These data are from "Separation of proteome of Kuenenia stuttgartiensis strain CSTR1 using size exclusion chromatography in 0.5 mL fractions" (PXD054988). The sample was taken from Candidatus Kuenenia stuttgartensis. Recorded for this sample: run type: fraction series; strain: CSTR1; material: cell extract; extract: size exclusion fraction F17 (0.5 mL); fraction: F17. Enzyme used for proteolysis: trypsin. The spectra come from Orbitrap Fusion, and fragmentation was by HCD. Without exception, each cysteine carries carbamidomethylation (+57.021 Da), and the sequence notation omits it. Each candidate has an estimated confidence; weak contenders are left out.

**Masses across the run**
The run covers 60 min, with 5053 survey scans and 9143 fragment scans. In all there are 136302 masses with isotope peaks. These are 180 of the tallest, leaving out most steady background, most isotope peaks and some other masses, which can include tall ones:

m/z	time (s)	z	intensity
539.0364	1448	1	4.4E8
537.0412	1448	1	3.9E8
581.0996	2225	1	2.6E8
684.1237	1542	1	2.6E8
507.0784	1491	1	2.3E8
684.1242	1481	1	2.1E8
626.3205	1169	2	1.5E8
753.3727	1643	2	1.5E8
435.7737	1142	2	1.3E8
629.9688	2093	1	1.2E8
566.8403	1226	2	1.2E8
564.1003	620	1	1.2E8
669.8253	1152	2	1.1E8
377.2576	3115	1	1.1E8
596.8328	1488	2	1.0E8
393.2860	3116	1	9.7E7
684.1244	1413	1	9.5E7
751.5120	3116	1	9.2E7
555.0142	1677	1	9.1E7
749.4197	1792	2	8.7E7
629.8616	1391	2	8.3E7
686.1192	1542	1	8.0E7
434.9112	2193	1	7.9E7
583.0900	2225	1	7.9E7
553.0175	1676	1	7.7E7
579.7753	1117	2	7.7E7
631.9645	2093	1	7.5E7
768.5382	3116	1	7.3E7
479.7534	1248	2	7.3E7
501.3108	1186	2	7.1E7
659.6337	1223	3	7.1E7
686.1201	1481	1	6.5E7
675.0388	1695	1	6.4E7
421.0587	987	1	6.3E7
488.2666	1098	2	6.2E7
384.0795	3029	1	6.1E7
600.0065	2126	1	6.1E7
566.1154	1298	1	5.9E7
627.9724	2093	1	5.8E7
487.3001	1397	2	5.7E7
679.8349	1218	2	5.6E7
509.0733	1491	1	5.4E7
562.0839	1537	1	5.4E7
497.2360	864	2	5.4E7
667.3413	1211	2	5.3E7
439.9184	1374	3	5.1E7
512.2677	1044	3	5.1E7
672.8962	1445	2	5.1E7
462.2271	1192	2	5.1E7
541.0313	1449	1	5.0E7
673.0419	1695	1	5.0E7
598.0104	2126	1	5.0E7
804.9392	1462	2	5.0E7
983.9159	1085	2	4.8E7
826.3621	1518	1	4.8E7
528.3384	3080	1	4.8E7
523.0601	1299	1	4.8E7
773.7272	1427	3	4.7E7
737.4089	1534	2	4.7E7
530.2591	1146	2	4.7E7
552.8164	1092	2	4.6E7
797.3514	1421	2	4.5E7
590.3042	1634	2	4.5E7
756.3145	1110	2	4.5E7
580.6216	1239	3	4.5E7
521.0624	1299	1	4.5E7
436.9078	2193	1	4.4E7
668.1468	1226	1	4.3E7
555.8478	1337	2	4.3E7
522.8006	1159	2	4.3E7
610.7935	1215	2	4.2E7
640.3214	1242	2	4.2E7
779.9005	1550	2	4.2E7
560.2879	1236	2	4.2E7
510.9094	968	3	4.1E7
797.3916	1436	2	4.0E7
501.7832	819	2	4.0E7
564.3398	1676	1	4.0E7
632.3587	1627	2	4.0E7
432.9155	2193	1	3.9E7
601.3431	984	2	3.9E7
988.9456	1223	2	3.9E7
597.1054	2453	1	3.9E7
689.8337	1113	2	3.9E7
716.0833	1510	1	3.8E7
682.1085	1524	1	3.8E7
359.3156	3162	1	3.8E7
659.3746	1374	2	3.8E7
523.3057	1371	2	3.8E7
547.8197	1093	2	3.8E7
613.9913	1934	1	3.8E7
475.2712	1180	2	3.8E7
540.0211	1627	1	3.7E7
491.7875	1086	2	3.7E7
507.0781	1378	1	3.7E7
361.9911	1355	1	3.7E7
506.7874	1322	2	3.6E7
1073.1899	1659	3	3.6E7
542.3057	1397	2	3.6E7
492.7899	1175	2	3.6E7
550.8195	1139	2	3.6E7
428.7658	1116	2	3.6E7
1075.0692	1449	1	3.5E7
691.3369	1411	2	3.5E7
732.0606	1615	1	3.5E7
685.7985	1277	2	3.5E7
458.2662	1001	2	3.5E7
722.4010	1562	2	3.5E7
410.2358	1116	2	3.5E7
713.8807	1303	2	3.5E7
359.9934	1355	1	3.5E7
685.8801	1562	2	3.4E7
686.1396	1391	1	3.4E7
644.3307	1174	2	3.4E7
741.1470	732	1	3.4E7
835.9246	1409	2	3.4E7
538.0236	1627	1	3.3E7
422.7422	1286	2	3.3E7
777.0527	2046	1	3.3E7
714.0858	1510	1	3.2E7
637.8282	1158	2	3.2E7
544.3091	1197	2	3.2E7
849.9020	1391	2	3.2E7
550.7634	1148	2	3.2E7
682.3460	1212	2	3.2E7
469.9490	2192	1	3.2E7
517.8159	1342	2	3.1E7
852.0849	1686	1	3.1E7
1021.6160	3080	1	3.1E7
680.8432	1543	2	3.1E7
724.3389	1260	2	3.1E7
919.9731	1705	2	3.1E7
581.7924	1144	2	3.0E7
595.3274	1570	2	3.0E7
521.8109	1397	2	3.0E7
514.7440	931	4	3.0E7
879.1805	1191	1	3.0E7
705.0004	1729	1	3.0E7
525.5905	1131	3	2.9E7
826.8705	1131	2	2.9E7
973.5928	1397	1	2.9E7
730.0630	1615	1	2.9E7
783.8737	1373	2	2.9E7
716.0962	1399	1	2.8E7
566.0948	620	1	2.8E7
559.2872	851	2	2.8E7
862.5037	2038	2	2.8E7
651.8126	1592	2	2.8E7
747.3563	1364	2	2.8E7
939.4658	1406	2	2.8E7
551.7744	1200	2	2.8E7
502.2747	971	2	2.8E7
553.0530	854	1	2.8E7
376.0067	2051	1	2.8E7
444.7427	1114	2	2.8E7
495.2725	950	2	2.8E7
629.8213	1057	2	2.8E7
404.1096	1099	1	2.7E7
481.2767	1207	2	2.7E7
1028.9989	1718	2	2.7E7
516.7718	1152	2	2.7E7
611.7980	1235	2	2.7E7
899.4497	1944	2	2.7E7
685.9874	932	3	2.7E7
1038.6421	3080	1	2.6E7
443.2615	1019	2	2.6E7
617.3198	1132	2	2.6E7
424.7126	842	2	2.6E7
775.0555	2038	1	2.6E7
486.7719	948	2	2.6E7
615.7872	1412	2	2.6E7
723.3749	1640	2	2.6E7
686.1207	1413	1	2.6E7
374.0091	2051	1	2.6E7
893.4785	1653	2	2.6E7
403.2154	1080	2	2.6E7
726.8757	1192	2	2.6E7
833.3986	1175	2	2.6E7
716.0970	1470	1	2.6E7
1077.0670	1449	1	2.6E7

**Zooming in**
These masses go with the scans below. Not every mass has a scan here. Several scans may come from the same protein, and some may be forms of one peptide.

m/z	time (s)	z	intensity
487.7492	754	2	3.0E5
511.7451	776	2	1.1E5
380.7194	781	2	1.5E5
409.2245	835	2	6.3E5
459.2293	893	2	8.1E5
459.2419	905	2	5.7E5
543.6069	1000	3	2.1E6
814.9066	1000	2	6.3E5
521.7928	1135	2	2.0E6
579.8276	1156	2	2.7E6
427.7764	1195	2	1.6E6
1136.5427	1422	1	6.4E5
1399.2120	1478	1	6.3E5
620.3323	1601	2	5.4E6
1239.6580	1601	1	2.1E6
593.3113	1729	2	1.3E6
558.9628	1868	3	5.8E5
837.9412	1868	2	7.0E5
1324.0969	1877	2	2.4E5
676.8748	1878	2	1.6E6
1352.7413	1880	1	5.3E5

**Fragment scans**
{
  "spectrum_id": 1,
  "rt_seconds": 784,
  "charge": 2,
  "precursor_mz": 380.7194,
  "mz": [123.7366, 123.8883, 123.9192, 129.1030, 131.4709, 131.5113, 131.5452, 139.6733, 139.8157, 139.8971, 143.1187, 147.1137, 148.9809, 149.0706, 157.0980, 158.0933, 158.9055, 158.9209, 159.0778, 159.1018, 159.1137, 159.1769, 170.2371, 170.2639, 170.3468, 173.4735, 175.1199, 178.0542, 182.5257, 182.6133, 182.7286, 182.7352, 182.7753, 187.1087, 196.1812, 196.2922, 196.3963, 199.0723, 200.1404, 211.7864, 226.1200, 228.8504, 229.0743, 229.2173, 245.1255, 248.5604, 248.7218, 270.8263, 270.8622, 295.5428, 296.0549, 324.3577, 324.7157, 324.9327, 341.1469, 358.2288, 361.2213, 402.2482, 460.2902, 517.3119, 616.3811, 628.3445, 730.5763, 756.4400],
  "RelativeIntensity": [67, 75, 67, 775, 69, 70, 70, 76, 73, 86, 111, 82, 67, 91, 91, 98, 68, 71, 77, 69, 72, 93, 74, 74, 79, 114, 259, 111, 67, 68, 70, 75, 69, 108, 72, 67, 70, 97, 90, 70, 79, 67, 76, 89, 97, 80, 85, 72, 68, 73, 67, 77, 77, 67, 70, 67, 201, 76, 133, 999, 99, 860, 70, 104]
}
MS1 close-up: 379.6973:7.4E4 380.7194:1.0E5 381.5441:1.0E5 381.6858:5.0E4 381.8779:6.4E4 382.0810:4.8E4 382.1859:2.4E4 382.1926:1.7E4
Putative peptide: GSVGVVSR
Posterior probability: 0.99
Interpreted peaks: y1-NH3 at 158.0933 | y1 at 175.1199 | b3-H2O at 226.1200 | y2-NH3 at 245.1255 | y3 at 361.2213 | y4 at 460.2902 | y5 at 517.3119 | y6 at 616.3811

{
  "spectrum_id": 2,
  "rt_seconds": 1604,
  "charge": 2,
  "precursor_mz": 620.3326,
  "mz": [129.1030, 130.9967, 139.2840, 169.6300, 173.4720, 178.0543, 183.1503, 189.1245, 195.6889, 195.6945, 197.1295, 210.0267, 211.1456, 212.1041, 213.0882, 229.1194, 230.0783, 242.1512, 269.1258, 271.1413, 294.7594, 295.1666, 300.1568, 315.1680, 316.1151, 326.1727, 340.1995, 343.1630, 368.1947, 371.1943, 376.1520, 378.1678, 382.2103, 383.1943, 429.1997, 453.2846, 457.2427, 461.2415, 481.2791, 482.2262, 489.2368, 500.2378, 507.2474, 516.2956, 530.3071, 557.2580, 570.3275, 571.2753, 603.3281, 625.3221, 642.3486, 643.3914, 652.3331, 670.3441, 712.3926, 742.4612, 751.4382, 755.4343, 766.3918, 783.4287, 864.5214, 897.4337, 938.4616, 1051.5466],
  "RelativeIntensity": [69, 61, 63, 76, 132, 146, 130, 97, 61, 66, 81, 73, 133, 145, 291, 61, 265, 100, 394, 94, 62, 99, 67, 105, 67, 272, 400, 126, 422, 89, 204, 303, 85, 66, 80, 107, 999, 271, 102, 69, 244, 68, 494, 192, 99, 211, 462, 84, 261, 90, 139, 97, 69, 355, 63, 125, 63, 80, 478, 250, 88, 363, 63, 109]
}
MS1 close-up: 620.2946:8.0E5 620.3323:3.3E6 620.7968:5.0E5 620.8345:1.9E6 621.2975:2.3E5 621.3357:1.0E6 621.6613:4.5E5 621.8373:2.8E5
Putative peptide: AAVEEGILPGGGVA
Posterior probability: 0.99
Interpreted peaks: y2 at 189.1245 | int. PGG at 212.1041 | b3 at 242.1512 | int. PGGG at 269.1258 | int. GGGV at 271.1413 | int. AVE at 300.1568 | int. EEG at 316.1151 | int. PGGGV at 368.1947 | b4 at 371.1943 | int. AVEE at 429.1997 | y6 at 457.2427 | b5-H2O at 482.2262 | b5 at 500.2378 | b6 at 557.2580 | y7 at 570.3275 | a7 at 642.3486 | b7-H2O at 652.3331 | b7 at 670.3441 | a8 at 755.4343 | b8 at 783.4287 | b12 at 1051.5466

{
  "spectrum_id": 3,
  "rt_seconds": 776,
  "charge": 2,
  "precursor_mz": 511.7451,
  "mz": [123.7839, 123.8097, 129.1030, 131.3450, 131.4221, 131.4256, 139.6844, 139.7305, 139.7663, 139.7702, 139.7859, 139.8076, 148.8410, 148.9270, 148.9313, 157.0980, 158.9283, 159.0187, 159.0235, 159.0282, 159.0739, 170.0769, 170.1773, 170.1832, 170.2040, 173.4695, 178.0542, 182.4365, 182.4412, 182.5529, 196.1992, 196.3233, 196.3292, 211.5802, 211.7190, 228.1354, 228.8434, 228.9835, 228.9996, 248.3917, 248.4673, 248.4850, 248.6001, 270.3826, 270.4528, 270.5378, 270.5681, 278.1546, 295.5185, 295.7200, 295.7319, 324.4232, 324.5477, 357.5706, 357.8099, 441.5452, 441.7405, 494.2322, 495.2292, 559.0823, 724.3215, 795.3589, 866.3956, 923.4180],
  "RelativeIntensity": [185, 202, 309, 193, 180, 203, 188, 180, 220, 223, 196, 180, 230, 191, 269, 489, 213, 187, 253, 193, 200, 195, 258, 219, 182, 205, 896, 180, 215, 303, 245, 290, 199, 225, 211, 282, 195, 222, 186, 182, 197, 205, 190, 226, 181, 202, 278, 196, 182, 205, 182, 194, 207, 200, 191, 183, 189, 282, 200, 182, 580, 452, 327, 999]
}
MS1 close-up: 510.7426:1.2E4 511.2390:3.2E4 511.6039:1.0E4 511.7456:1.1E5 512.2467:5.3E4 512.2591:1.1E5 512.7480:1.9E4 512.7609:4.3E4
Putative peptide: VGAATESEMK
Posterior probability: 0.99
Interpreted peaks: a2 at 129.1030 | b2 at 157.0980 | b3 at 228.1354 | y2 at 278.1546 | y4 at 494.2322 | y6 at 724.3215 | y7 at 795.3589 | y8 at 866.3956 | y9 at 923.4180

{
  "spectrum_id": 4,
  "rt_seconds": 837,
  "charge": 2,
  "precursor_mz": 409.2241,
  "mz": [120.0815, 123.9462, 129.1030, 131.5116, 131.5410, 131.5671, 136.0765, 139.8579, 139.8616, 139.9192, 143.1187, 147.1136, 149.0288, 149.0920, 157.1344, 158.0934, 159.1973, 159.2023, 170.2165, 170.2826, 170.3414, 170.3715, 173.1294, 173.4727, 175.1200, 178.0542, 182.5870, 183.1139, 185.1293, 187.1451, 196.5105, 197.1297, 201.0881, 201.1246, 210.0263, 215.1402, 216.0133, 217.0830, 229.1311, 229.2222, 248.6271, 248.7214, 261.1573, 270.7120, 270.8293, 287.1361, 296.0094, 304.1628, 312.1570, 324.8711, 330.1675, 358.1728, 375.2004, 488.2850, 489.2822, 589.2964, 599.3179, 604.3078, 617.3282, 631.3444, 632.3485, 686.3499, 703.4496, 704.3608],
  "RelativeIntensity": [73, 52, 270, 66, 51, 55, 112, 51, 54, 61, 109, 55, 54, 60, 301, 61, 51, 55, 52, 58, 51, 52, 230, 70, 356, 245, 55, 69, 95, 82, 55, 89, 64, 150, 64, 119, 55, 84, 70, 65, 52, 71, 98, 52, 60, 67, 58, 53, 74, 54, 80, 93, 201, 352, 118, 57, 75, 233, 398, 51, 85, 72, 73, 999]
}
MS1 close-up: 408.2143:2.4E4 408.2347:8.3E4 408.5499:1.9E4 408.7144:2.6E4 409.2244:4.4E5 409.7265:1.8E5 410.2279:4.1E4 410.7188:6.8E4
Putative peptide: ISEIAER
Posterior probability: 0.99
Interpreted peaks: int. IA-CO at 157.1344 | y1-NH3 at 158.0934 | a2 at 173.1294 | y1 at 175.1200 | b2-H2O at 183.1139 | int. IA at 185.1293 | int. AE at 201.0881 | b2 at 201.1246 | int. SE at 217.0830 | y2-NH3 at 287.1361 | y2 at 304.1628 | b3-H2O at 312.1570 | b3 at 330.1675 | y3-NH3 at 358.1728 | y3 at 375.2004 | y4 at 488.2850 | y5-H2O at 599.3179 | y5 at 617.3282 | y6-H2O at 686.3499 | y6 at 704.3608

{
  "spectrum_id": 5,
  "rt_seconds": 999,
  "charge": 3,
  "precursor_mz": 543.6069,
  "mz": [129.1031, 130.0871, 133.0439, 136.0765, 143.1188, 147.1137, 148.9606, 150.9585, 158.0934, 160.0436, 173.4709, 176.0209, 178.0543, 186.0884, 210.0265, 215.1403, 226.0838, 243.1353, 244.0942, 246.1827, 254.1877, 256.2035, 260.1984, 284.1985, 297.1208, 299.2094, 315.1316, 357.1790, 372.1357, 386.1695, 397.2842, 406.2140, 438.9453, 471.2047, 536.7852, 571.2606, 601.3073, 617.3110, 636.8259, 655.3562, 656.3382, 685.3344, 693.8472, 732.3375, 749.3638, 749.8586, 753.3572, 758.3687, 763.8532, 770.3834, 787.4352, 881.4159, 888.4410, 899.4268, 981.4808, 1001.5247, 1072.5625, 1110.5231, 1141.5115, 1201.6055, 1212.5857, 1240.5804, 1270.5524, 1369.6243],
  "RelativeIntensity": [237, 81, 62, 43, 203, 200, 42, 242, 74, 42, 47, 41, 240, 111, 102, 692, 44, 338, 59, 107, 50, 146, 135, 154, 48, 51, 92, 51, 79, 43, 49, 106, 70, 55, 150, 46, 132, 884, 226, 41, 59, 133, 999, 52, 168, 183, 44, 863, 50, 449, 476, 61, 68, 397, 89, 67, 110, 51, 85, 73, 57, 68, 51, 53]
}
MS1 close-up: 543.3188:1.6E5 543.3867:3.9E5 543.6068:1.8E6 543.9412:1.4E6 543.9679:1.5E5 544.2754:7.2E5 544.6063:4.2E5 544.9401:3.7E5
Putative peptide: IENAEALRDPNCVK
Posterior probability: 0.99
Interpreted peaks: y1-H2O at 129.1031 | y1-NH3 at 130.0871 | imm C(cam) at 133.0439 | y1 at 147.1137 | int. NA-CO at 158.0934 | int. NA at 186.0884 | a2 at 215.1403 | int. EN-H2O at 226.0838 | b2 at 243.1353 | int. EN at 244.0942 | y2 at 246.1827 | int. ENA-H2O at 297.1208 | int. ENA at 315.1316 | b3 at 357.1790 | int. PNC at 372.1357 | int. NAEA at 386.1695 | y3 at 406.2140 | int. PNCV at 471.2047 | y9++ at 536.7852 | y10++ at 601.3073 | y5 at 617.3110 | y11++ at 636.8259 | y12-NH3++ at 685.3344 | y12++ at 693.8472 | y6 at 732.3375 | y13-H2O++ at 749.3638 | y13-NH3++ at 749.8586 | y13++ at 758.3687 | y7 at 888.4410 | y8 at 1001.5247 | y9 at 1072.5625 | y10 at 1201.6055

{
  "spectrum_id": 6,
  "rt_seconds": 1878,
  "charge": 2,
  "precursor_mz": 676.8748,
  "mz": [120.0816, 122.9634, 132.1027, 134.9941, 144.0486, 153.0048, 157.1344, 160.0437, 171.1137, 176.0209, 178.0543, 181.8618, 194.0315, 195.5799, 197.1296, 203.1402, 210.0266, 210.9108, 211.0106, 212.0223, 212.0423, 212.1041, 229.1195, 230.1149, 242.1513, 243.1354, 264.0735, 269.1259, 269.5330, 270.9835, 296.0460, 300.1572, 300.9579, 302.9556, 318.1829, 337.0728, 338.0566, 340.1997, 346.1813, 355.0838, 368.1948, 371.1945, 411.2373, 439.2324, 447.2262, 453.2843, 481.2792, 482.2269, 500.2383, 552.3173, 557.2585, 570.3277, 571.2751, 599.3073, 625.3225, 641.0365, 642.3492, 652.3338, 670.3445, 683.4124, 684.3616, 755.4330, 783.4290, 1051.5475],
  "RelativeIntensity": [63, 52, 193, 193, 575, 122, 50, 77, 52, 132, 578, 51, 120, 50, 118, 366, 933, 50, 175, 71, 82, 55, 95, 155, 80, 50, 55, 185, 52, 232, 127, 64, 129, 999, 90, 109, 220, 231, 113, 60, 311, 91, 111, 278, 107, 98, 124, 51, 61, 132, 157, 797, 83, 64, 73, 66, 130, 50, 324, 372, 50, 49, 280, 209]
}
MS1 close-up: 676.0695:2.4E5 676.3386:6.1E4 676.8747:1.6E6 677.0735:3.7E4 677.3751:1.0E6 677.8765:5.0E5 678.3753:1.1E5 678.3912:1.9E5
Relative to scan 2, the neutral mass is about 113.08 Da heavier. Recurring here: that scan's b3, b4, b5, b6, b7, b8 and b12. Moved by the same mass: scan 2's y6 to 570.3277 (y7 here), y7 to 683.4124 (y8 here).
Putative peptide: AAVEEGILPGGGVAL
Posterior probability: 0.99
Interpreted peaks: y1 at 132.1027 | y2 at 203.1402 | int. PGG at 212.1041 | b3 at 242.1513 | int. PGGG at 269.1259 | int. AVE at 300.1572 | int. PGGGV at 368.1948 | b4 at 371.1945 | int. PGGGVA at 439.2324 | b5-H2O at 482.2269 | b5 at 500.2383 | b6 at 557.2585 | y7 at 570.3277 | a7 at 642.3492 | b7-H2O at 652.3338 | b7 at 670.3445 | y8 at 683.4124 | a8 at 755.4330 | b8 at 783.4290 | b12 at 1051.5475

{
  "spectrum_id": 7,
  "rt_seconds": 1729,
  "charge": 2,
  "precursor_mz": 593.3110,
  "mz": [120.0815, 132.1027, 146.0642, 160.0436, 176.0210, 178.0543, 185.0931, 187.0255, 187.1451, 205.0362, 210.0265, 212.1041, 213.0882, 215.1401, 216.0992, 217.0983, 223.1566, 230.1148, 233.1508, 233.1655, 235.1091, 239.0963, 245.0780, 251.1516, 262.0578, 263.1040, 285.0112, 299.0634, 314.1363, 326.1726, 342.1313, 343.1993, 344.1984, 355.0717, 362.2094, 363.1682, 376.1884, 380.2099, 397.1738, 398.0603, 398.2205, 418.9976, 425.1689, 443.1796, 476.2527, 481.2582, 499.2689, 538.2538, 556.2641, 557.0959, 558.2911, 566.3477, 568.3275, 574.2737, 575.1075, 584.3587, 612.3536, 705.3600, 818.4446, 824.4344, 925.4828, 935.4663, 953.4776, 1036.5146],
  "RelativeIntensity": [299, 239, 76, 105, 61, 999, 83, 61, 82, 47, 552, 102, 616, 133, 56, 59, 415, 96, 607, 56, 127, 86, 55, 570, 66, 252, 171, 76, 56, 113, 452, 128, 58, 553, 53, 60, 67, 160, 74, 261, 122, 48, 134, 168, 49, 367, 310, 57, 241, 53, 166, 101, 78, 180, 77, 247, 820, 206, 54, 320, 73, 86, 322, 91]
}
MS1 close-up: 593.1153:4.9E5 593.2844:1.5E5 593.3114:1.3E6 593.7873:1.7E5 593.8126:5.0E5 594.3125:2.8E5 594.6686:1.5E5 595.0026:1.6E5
Putative peptide: HIFTLPDETL
Posterior probability: 0.99
Interpreted peaks: imm F at 120.0815 | y1 at 132.1027 | int. PD-CO at 185.0931 | int. PD at 213.0882 | y2-H2O at 215.1401 | a2 at 223.1566 | y2 at 233.1508 | int. DE at 245.0780 | b2 at 251.1516 | int. LPD at 326.1726 | int. PDE at 342.1313 | int. IFT-H2O at 344.1984 | int. IFT at 362.2094 | b3-H2O at 380.2099 | b3 at 398.2205 | int. PDET at 443.1796 | b4-H2O at 481.2582 | b4 at 499.2689 | y5-H2O at 556.2641 | y5 at 574.2737 | a5 at 584.3587 | b5 at 612.3536 | b7 at 824.4344 | a8 at 925.4828 | b8 at 953.4776 | b9-H2O at 1036.5146

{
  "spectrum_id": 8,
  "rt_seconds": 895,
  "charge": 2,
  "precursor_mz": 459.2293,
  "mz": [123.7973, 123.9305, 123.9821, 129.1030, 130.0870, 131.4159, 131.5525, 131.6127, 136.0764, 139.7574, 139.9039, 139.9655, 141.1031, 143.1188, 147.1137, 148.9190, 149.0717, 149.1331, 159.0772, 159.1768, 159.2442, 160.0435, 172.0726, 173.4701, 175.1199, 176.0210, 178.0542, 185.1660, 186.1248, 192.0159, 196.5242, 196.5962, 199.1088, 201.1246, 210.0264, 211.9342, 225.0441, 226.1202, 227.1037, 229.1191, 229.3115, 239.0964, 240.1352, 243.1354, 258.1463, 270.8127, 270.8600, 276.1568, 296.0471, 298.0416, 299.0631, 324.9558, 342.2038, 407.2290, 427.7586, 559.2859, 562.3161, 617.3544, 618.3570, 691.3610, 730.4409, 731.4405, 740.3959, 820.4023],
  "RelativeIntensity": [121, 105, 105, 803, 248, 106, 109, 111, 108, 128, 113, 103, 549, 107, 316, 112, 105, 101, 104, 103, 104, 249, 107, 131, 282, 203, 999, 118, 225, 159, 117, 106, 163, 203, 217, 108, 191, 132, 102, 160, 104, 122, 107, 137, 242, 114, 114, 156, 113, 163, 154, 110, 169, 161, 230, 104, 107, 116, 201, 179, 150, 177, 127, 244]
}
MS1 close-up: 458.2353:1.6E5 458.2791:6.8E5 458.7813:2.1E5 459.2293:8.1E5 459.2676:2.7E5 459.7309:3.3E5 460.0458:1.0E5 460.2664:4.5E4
Putative peptide: not identified

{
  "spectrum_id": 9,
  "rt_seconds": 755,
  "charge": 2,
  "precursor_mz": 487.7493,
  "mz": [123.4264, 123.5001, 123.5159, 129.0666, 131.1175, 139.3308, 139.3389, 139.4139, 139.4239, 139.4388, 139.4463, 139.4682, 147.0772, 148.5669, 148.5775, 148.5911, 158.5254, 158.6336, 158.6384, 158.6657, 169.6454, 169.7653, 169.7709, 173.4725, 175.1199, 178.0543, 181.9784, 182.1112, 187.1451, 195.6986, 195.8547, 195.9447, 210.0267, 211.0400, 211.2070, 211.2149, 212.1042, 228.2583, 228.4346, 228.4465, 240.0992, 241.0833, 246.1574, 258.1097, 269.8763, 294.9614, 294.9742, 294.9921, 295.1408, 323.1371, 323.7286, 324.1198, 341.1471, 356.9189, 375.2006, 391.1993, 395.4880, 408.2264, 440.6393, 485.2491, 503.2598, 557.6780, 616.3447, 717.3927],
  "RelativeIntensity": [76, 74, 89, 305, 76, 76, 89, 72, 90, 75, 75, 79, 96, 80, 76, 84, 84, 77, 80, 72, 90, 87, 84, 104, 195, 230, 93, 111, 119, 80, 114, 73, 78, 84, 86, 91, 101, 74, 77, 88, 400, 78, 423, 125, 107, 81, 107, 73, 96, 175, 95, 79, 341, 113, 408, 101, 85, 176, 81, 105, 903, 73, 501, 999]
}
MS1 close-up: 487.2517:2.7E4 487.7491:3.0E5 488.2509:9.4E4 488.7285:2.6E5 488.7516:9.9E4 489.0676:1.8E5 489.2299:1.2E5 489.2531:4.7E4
Putative peptide: EQTLQEAR
Posterior probability: 0.99
Interpreted peaks: y1 at 175.1199 | b2-H2O at 240.0992 | b2-NH3 at 241.0833 | y2 at 246.1574 | b2 at 258.1097 | b3-H2O at 341.1471 | y3 at 375.2006 | y4-H2O at 485.2491 | y4 at 503.2598 | y5 at 616.3447 | y6 at 717.3927

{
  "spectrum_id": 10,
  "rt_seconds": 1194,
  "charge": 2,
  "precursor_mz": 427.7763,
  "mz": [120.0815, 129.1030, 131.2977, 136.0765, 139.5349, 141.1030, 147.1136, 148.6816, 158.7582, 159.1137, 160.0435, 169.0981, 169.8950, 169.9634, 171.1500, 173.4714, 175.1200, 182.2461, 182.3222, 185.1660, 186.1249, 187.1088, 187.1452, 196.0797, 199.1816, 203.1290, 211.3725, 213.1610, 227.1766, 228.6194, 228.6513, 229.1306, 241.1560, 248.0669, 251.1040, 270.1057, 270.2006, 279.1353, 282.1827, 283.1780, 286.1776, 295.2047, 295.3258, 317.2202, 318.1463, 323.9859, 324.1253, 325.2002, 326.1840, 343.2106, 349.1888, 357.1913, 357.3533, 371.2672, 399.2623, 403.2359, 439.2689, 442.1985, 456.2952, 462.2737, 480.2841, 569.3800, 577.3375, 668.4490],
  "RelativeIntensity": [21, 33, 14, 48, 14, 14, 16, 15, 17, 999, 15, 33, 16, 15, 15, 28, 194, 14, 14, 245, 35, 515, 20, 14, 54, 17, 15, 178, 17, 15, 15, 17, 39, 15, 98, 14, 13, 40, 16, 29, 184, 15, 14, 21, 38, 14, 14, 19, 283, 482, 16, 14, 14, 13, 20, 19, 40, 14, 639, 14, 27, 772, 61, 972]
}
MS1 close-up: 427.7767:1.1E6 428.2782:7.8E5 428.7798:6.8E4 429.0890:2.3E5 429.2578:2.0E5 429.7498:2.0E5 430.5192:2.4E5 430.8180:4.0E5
Putative peptide: SVVIIPAR
Posterior probability: 0.99
Interpreted peaks: a2 at 159.1137 | b2-H2O at 169.0981 | y1 at 175.1200 | int. VI-CO at 185.1660 | b2 at 187.1088 | int. II-CO at 199.1816 | int. VI at 213.1610 | int. II at 227.1766 | y4++ at 228.6513 | y2-NH3 at 229.1306 | int. IPA at 282.1827 | b3 at 286.1776 | y3-H2O at 325.2002 | y3-NH3 at 326.1840 | y3 at 343.2106 | a4 at 371.2672 | b4 at 399.2623 | y4-NH3 at 439.2689 | y4 at 456.2952 | y5 at 569.3800 | y6 at 668.4490

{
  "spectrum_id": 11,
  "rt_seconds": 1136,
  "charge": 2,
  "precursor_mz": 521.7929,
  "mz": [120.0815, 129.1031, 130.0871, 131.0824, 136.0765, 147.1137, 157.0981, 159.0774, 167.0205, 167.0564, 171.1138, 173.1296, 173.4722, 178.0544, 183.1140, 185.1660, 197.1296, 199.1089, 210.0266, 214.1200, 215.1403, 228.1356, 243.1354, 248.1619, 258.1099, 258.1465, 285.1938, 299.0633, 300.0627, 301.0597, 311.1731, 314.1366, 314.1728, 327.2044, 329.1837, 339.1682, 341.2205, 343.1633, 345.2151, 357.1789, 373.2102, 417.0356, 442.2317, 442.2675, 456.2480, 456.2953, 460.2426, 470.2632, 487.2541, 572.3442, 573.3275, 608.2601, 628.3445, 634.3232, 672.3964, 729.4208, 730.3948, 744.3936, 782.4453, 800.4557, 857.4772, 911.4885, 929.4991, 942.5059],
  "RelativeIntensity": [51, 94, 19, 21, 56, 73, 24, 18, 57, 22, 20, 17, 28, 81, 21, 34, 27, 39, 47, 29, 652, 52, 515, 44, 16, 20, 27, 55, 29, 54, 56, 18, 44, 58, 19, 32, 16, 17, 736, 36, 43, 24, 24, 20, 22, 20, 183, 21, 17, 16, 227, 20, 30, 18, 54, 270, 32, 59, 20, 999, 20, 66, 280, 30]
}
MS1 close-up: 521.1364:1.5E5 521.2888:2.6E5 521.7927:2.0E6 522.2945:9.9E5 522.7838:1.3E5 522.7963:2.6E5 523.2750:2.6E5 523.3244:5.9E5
Putative peptide: IEAGVIDPTK
Posterior probability: 0.99
Interpreted peaks: y1-H2O at 129.1031 | y1-NH3 at 130.0871 | y1 at 147.1137 | int. GV at 157.0981 | int. PT-CO at 171.1138 | int. PT at 199.1089 | a2 at 215.1403 | int. AGV at 228.1356 | b2 at 243.1354 | y2 at 248.1619 | int. EAG at 258.1099 | int. DPT at 314.1366 | b3 at 314.1728 | y3-H2O at 327.2044 | int. AGVI at 341.2205 | y3 at 345.2151 | int. EAGV at 357.1789 | y4-H2O at 442.2317 | a5 at 442.2675 | y9-H2O++ at 456.2480 | y4 at 460.2426 | b5 at 470.2632 | y5 at 573.3275 | y6 at 672.3964 | y7 at 729.4208 | y8-H2O at 782.4453 | y8 at 800.4557 | y9-H2O at 911.4885 | y9 at 929.4991

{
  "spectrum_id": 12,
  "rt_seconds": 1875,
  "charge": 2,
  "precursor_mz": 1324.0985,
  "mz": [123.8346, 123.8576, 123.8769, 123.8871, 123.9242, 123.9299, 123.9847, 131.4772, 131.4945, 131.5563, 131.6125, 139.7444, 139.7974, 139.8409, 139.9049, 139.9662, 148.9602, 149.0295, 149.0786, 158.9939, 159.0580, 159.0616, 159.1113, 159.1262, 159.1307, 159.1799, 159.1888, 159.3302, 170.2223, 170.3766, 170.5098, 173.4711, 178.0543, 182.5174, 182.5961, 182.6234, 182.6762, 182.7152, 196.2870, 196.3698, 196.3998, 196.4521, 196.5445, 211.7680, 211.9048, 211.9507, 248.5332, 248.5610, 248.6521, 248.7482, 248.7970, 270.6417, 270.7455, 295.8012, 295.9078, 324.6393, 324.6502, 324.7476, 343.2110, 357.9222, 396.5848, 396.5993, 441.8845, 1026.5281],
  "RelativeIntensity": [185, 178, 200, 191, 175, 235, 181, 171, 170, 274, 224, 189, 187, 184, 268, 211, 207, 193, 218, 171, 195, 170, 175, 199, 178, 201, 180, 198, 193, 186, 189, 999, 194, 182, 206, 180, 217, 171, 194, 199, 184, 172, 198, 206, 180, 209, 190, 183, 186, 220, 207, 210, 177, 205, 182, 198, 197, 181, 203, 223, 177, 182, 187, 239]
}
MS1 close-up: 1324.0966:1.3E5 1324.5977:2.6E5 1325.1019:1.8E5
Putative peptide: none found

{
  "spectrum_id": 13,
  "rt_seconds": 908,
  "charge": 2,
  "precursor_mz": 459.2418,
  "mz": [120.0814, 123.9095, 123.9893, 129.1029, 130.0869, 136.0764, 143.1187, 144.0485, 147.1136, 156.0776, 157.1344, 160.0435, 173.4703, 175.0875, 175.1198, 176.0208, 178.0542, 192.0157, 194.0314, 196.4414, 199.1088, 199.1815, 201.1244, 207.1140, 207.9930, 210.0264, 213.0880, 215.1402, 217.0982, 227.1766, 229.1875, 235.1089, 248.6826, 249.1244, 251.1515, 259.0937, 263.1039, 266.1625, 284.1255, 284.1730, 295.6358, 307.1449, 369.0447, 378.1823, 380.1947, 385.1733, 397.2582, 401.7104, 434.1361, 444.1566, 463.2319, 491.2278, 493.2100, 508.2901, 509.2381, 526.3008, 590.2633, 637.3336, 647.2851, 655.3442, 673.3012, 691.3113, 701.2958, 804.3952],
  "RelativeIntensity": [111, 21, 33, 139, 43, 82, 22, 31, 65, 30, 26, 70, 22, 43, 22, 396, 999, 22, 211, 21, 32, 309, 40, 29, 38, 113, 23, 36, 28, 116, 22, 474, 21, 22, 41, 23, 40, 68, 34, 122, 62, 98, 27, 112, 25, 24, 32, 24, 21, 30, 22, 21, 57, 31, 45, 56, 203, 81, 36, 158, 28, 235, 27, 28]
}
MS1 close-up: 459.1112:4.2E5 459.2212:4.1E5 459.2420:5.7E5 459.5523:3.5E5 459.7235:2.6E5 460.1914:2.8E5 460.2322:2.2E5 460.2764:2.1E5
Putative peptide: IITPDACK
Posterior probability: 0.99
Interpreted peaks: y1-H2O at 129.1029 | y1-NH3 at 130.0869 | y1 at 147.1136 | a2 at 199.1815 | b2 at 227.1766 | int. PDA at 284.1255 | y5++ at 295.6358 | y2 at 307.1449 | y3 at 378.1823 | int. TPDA at 385.1733 | int. PDAC at 444.1566 | y4 at 493.2100 | y5 at 590.2633 | y6-H2O at 673.3012 | y6 at 691.3113 | y7 at 804.3952

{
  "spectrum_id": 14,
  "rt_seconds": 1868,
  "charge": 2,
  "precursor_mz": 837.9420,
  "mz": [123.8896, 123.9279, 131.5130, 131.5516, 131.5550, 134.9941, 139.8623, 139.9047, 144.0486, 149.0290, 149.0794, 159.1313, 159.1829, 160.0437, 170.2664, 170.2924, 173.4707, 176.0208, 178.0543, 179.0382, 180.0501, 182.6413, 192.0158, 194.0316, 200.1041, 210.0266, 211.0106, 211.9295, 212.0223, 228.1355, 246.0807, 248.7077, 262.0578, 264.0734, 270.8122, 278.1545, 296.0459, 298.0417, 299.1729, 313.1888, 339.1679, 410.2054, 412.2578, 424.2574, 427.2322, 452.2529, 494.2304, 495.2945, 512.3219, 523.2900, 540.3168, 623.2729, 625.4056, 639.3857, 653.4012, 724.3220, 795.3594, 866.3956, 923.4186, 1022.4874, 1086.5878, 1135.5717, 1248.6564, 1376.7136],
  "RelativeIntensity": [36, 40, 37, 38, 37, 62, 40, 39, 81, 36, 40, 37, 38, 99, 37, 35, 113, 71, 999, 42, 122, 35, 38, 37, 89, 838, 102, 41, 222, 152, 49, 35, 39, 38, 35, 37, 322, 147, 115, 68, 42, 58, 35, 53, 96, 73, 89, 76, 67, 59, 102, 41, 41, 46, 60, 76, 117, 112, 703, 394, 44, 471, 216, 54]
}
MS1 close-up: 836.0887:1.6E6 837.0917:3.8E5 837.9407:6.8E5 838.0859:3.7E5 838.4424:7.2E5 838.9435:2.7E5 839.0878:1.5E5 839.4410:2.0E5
Compared with scan 3, this peptide measures about 652.39 Da heavier. The peaks in common include that scan's y2, y4, y6, y7, y8 and y9.
Putative peptide: GGIAQILVGAATESEMK
Posterior probability: 0.99
Interpreted peaks: int. GAA at 200.1041 | b3 at 228.1355 | y2 at 278.1545 | b4 at 299.1729 | int. IAQ at 313.1888 | b5-NH3 at 410.2054 | b5 at 427.2322 | y4 at 494.2304 | a6 at 512.3219 | b6-NH3 at 523.2900 | b6 at 540.3168 | y5 at 623.2729 | a7 at 625.4056 | b7 at 653.4012 | y6 at 724.3220 | y7 at 795.3594 | y8 at 866.3956 | y9 at 923.4186 | y10 at 1022.4874 | y11 at 1135.5717 | y12 at 1248.6564 | y13 at 1376.7136

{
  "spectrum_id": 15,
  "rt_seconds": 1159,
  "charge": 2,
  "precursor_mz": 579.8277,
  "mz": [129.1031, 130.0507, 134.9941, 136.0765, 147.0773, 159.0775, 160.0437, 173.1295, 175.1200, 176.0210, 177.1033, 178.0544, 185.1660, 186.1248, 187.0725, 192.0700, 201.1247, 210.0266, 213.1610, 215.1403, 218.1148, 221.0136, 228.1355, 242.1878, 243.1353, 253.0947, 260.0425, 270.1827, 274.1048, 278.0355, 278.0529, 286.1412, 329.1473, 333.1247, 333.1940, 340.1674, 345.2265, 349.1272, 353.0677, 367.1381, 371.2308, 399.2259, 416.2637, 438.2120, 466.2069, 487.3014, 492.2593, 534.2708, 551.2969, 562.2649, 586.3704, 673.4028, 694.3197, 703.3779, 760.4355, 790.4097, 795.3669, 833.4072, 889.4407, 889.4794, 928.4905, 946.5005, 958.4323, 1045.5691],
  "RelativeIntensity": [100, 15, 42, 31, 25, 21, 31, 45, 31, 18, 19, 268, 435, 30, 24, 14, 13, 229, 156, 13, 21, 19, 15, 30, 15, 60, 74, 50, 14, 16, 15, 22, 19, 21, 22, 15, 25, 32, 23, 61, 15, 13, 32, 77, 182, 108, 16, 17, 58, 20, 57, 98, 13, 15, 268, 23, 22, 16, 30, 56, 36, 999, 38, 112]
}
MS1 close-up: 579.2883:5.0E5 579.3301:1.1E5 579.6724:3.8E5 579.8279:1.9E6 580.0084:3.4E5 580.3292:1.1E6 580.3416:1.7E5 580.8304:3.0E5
Putative peptide: IVGESSVAAGIR
Posterior probability: 0.99
Interpreted peaks: int. GE-CO at 159.0775 | y1 at 175.1200 | a2 at 185.1660 | int. GE at 187.0725 | b2 at 213.1610 | a3 at 242.1878 | b3 at 270.1827 | int. GES at 274.1048 | int. VGE at 286.1412 | y3 at 345.2265 | a4 at 371.2308 | b4 at 399.2259 | y4 at 416.2637 | y5 at 487.3014 | y6 at 586.3704 | y7 at 673.4028 | y8 at 760.4355 | y9 at 889.4794 | y10-H2O at 928.4905 | y10 at 946.5005 | y11 at 1045.5691

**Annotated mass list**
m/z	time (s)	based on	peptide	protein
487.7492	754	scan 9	EQTLQEAR	alaS
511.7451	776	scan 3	VGAATESEMK	Chaperonin GroEL (A0A2C9CFG1)
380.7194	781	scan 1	GSVGVVSR	sucD
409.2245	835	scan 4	ISEIAER	kdsB
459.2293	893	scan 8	not assigned	-
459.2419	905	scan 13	IITPDACK	sucD
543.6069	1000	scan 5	IENAEALRDPNCVK	kdsB
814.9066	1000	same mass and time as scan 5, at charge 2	IENAEALRDPNCVK	kdsB
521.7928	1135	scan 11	IEAGVIDPTK	Chaperonin GroEL (A0A2C9CFG1)
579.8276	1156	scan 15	IVGESSVAAGIR	alaS
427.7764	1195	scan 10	SVVIIPAR	kdsB
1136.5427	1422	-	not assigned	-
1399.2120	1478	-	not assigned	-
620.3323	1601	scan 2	AAVEEGILPGGGVA	Chaperonin GroEL (A0A2C9CFG1)
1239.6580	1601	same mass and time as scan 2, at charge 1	AAVEEGILPGGGVA	Chaperonin GroEL (A0A2C9CFG1)
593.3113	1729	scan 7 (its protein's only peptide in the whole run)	HIFTLPDETL	hagH (rests on one peptide)
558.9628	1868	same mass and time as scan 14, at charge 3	GGIAQILVGAATESEMK	Chaperonin GroEL (A0A2C9CFG1)
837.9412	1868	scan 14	GGIAQILVGAATESEMK	Chaperonin GroEL (A0A2C9CFG1)
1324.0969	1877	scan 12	not assigned	-
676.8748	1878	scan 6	AAVEEGILPGGGVAL	Chaperonin GroEL (A0A2C9CFG1)
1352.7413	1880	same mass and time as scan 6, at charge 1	AAVEEGILPGGGVAL	Chaperonin GroEL (A0A2C9CFG1)

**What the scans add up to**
- Scans 1 and 13: 2 peptides of Succinate--CoA ligase [ADP-forming] subunit alpha (sucD, A0A2C9CG46, Kuenenia stuttgartiensis). These scans cover residues 127-134 and 146-153 of its 293 residues.
- Scans 2, 3, 6, 11 and 14: 5 peptides of Chaperonin GroEL (groEL_3, A0A2C9CFG1, Kuenenia stuttgartiensis). These scans cover residues 373-389, 404-418 and 488-497 of its 556 residues.
- Scans 4, 5 and 10: 3 peptides of 3-deoxy-manno-octulosonate cytidylyltransferase (kdsB, Q1PZX7, Kuenenia stuttgartiensis). These scans cover residues 6-13, 87-93 and 136-149 of its 252 residues.
- Scans 9 and 15: 2 peptides of Alanine--tRNA ligase (alaS, Q1PYI8, Kuenenia stuttgartiensis). These scans cover residues 634-641 and 686-697 of its 885 residues.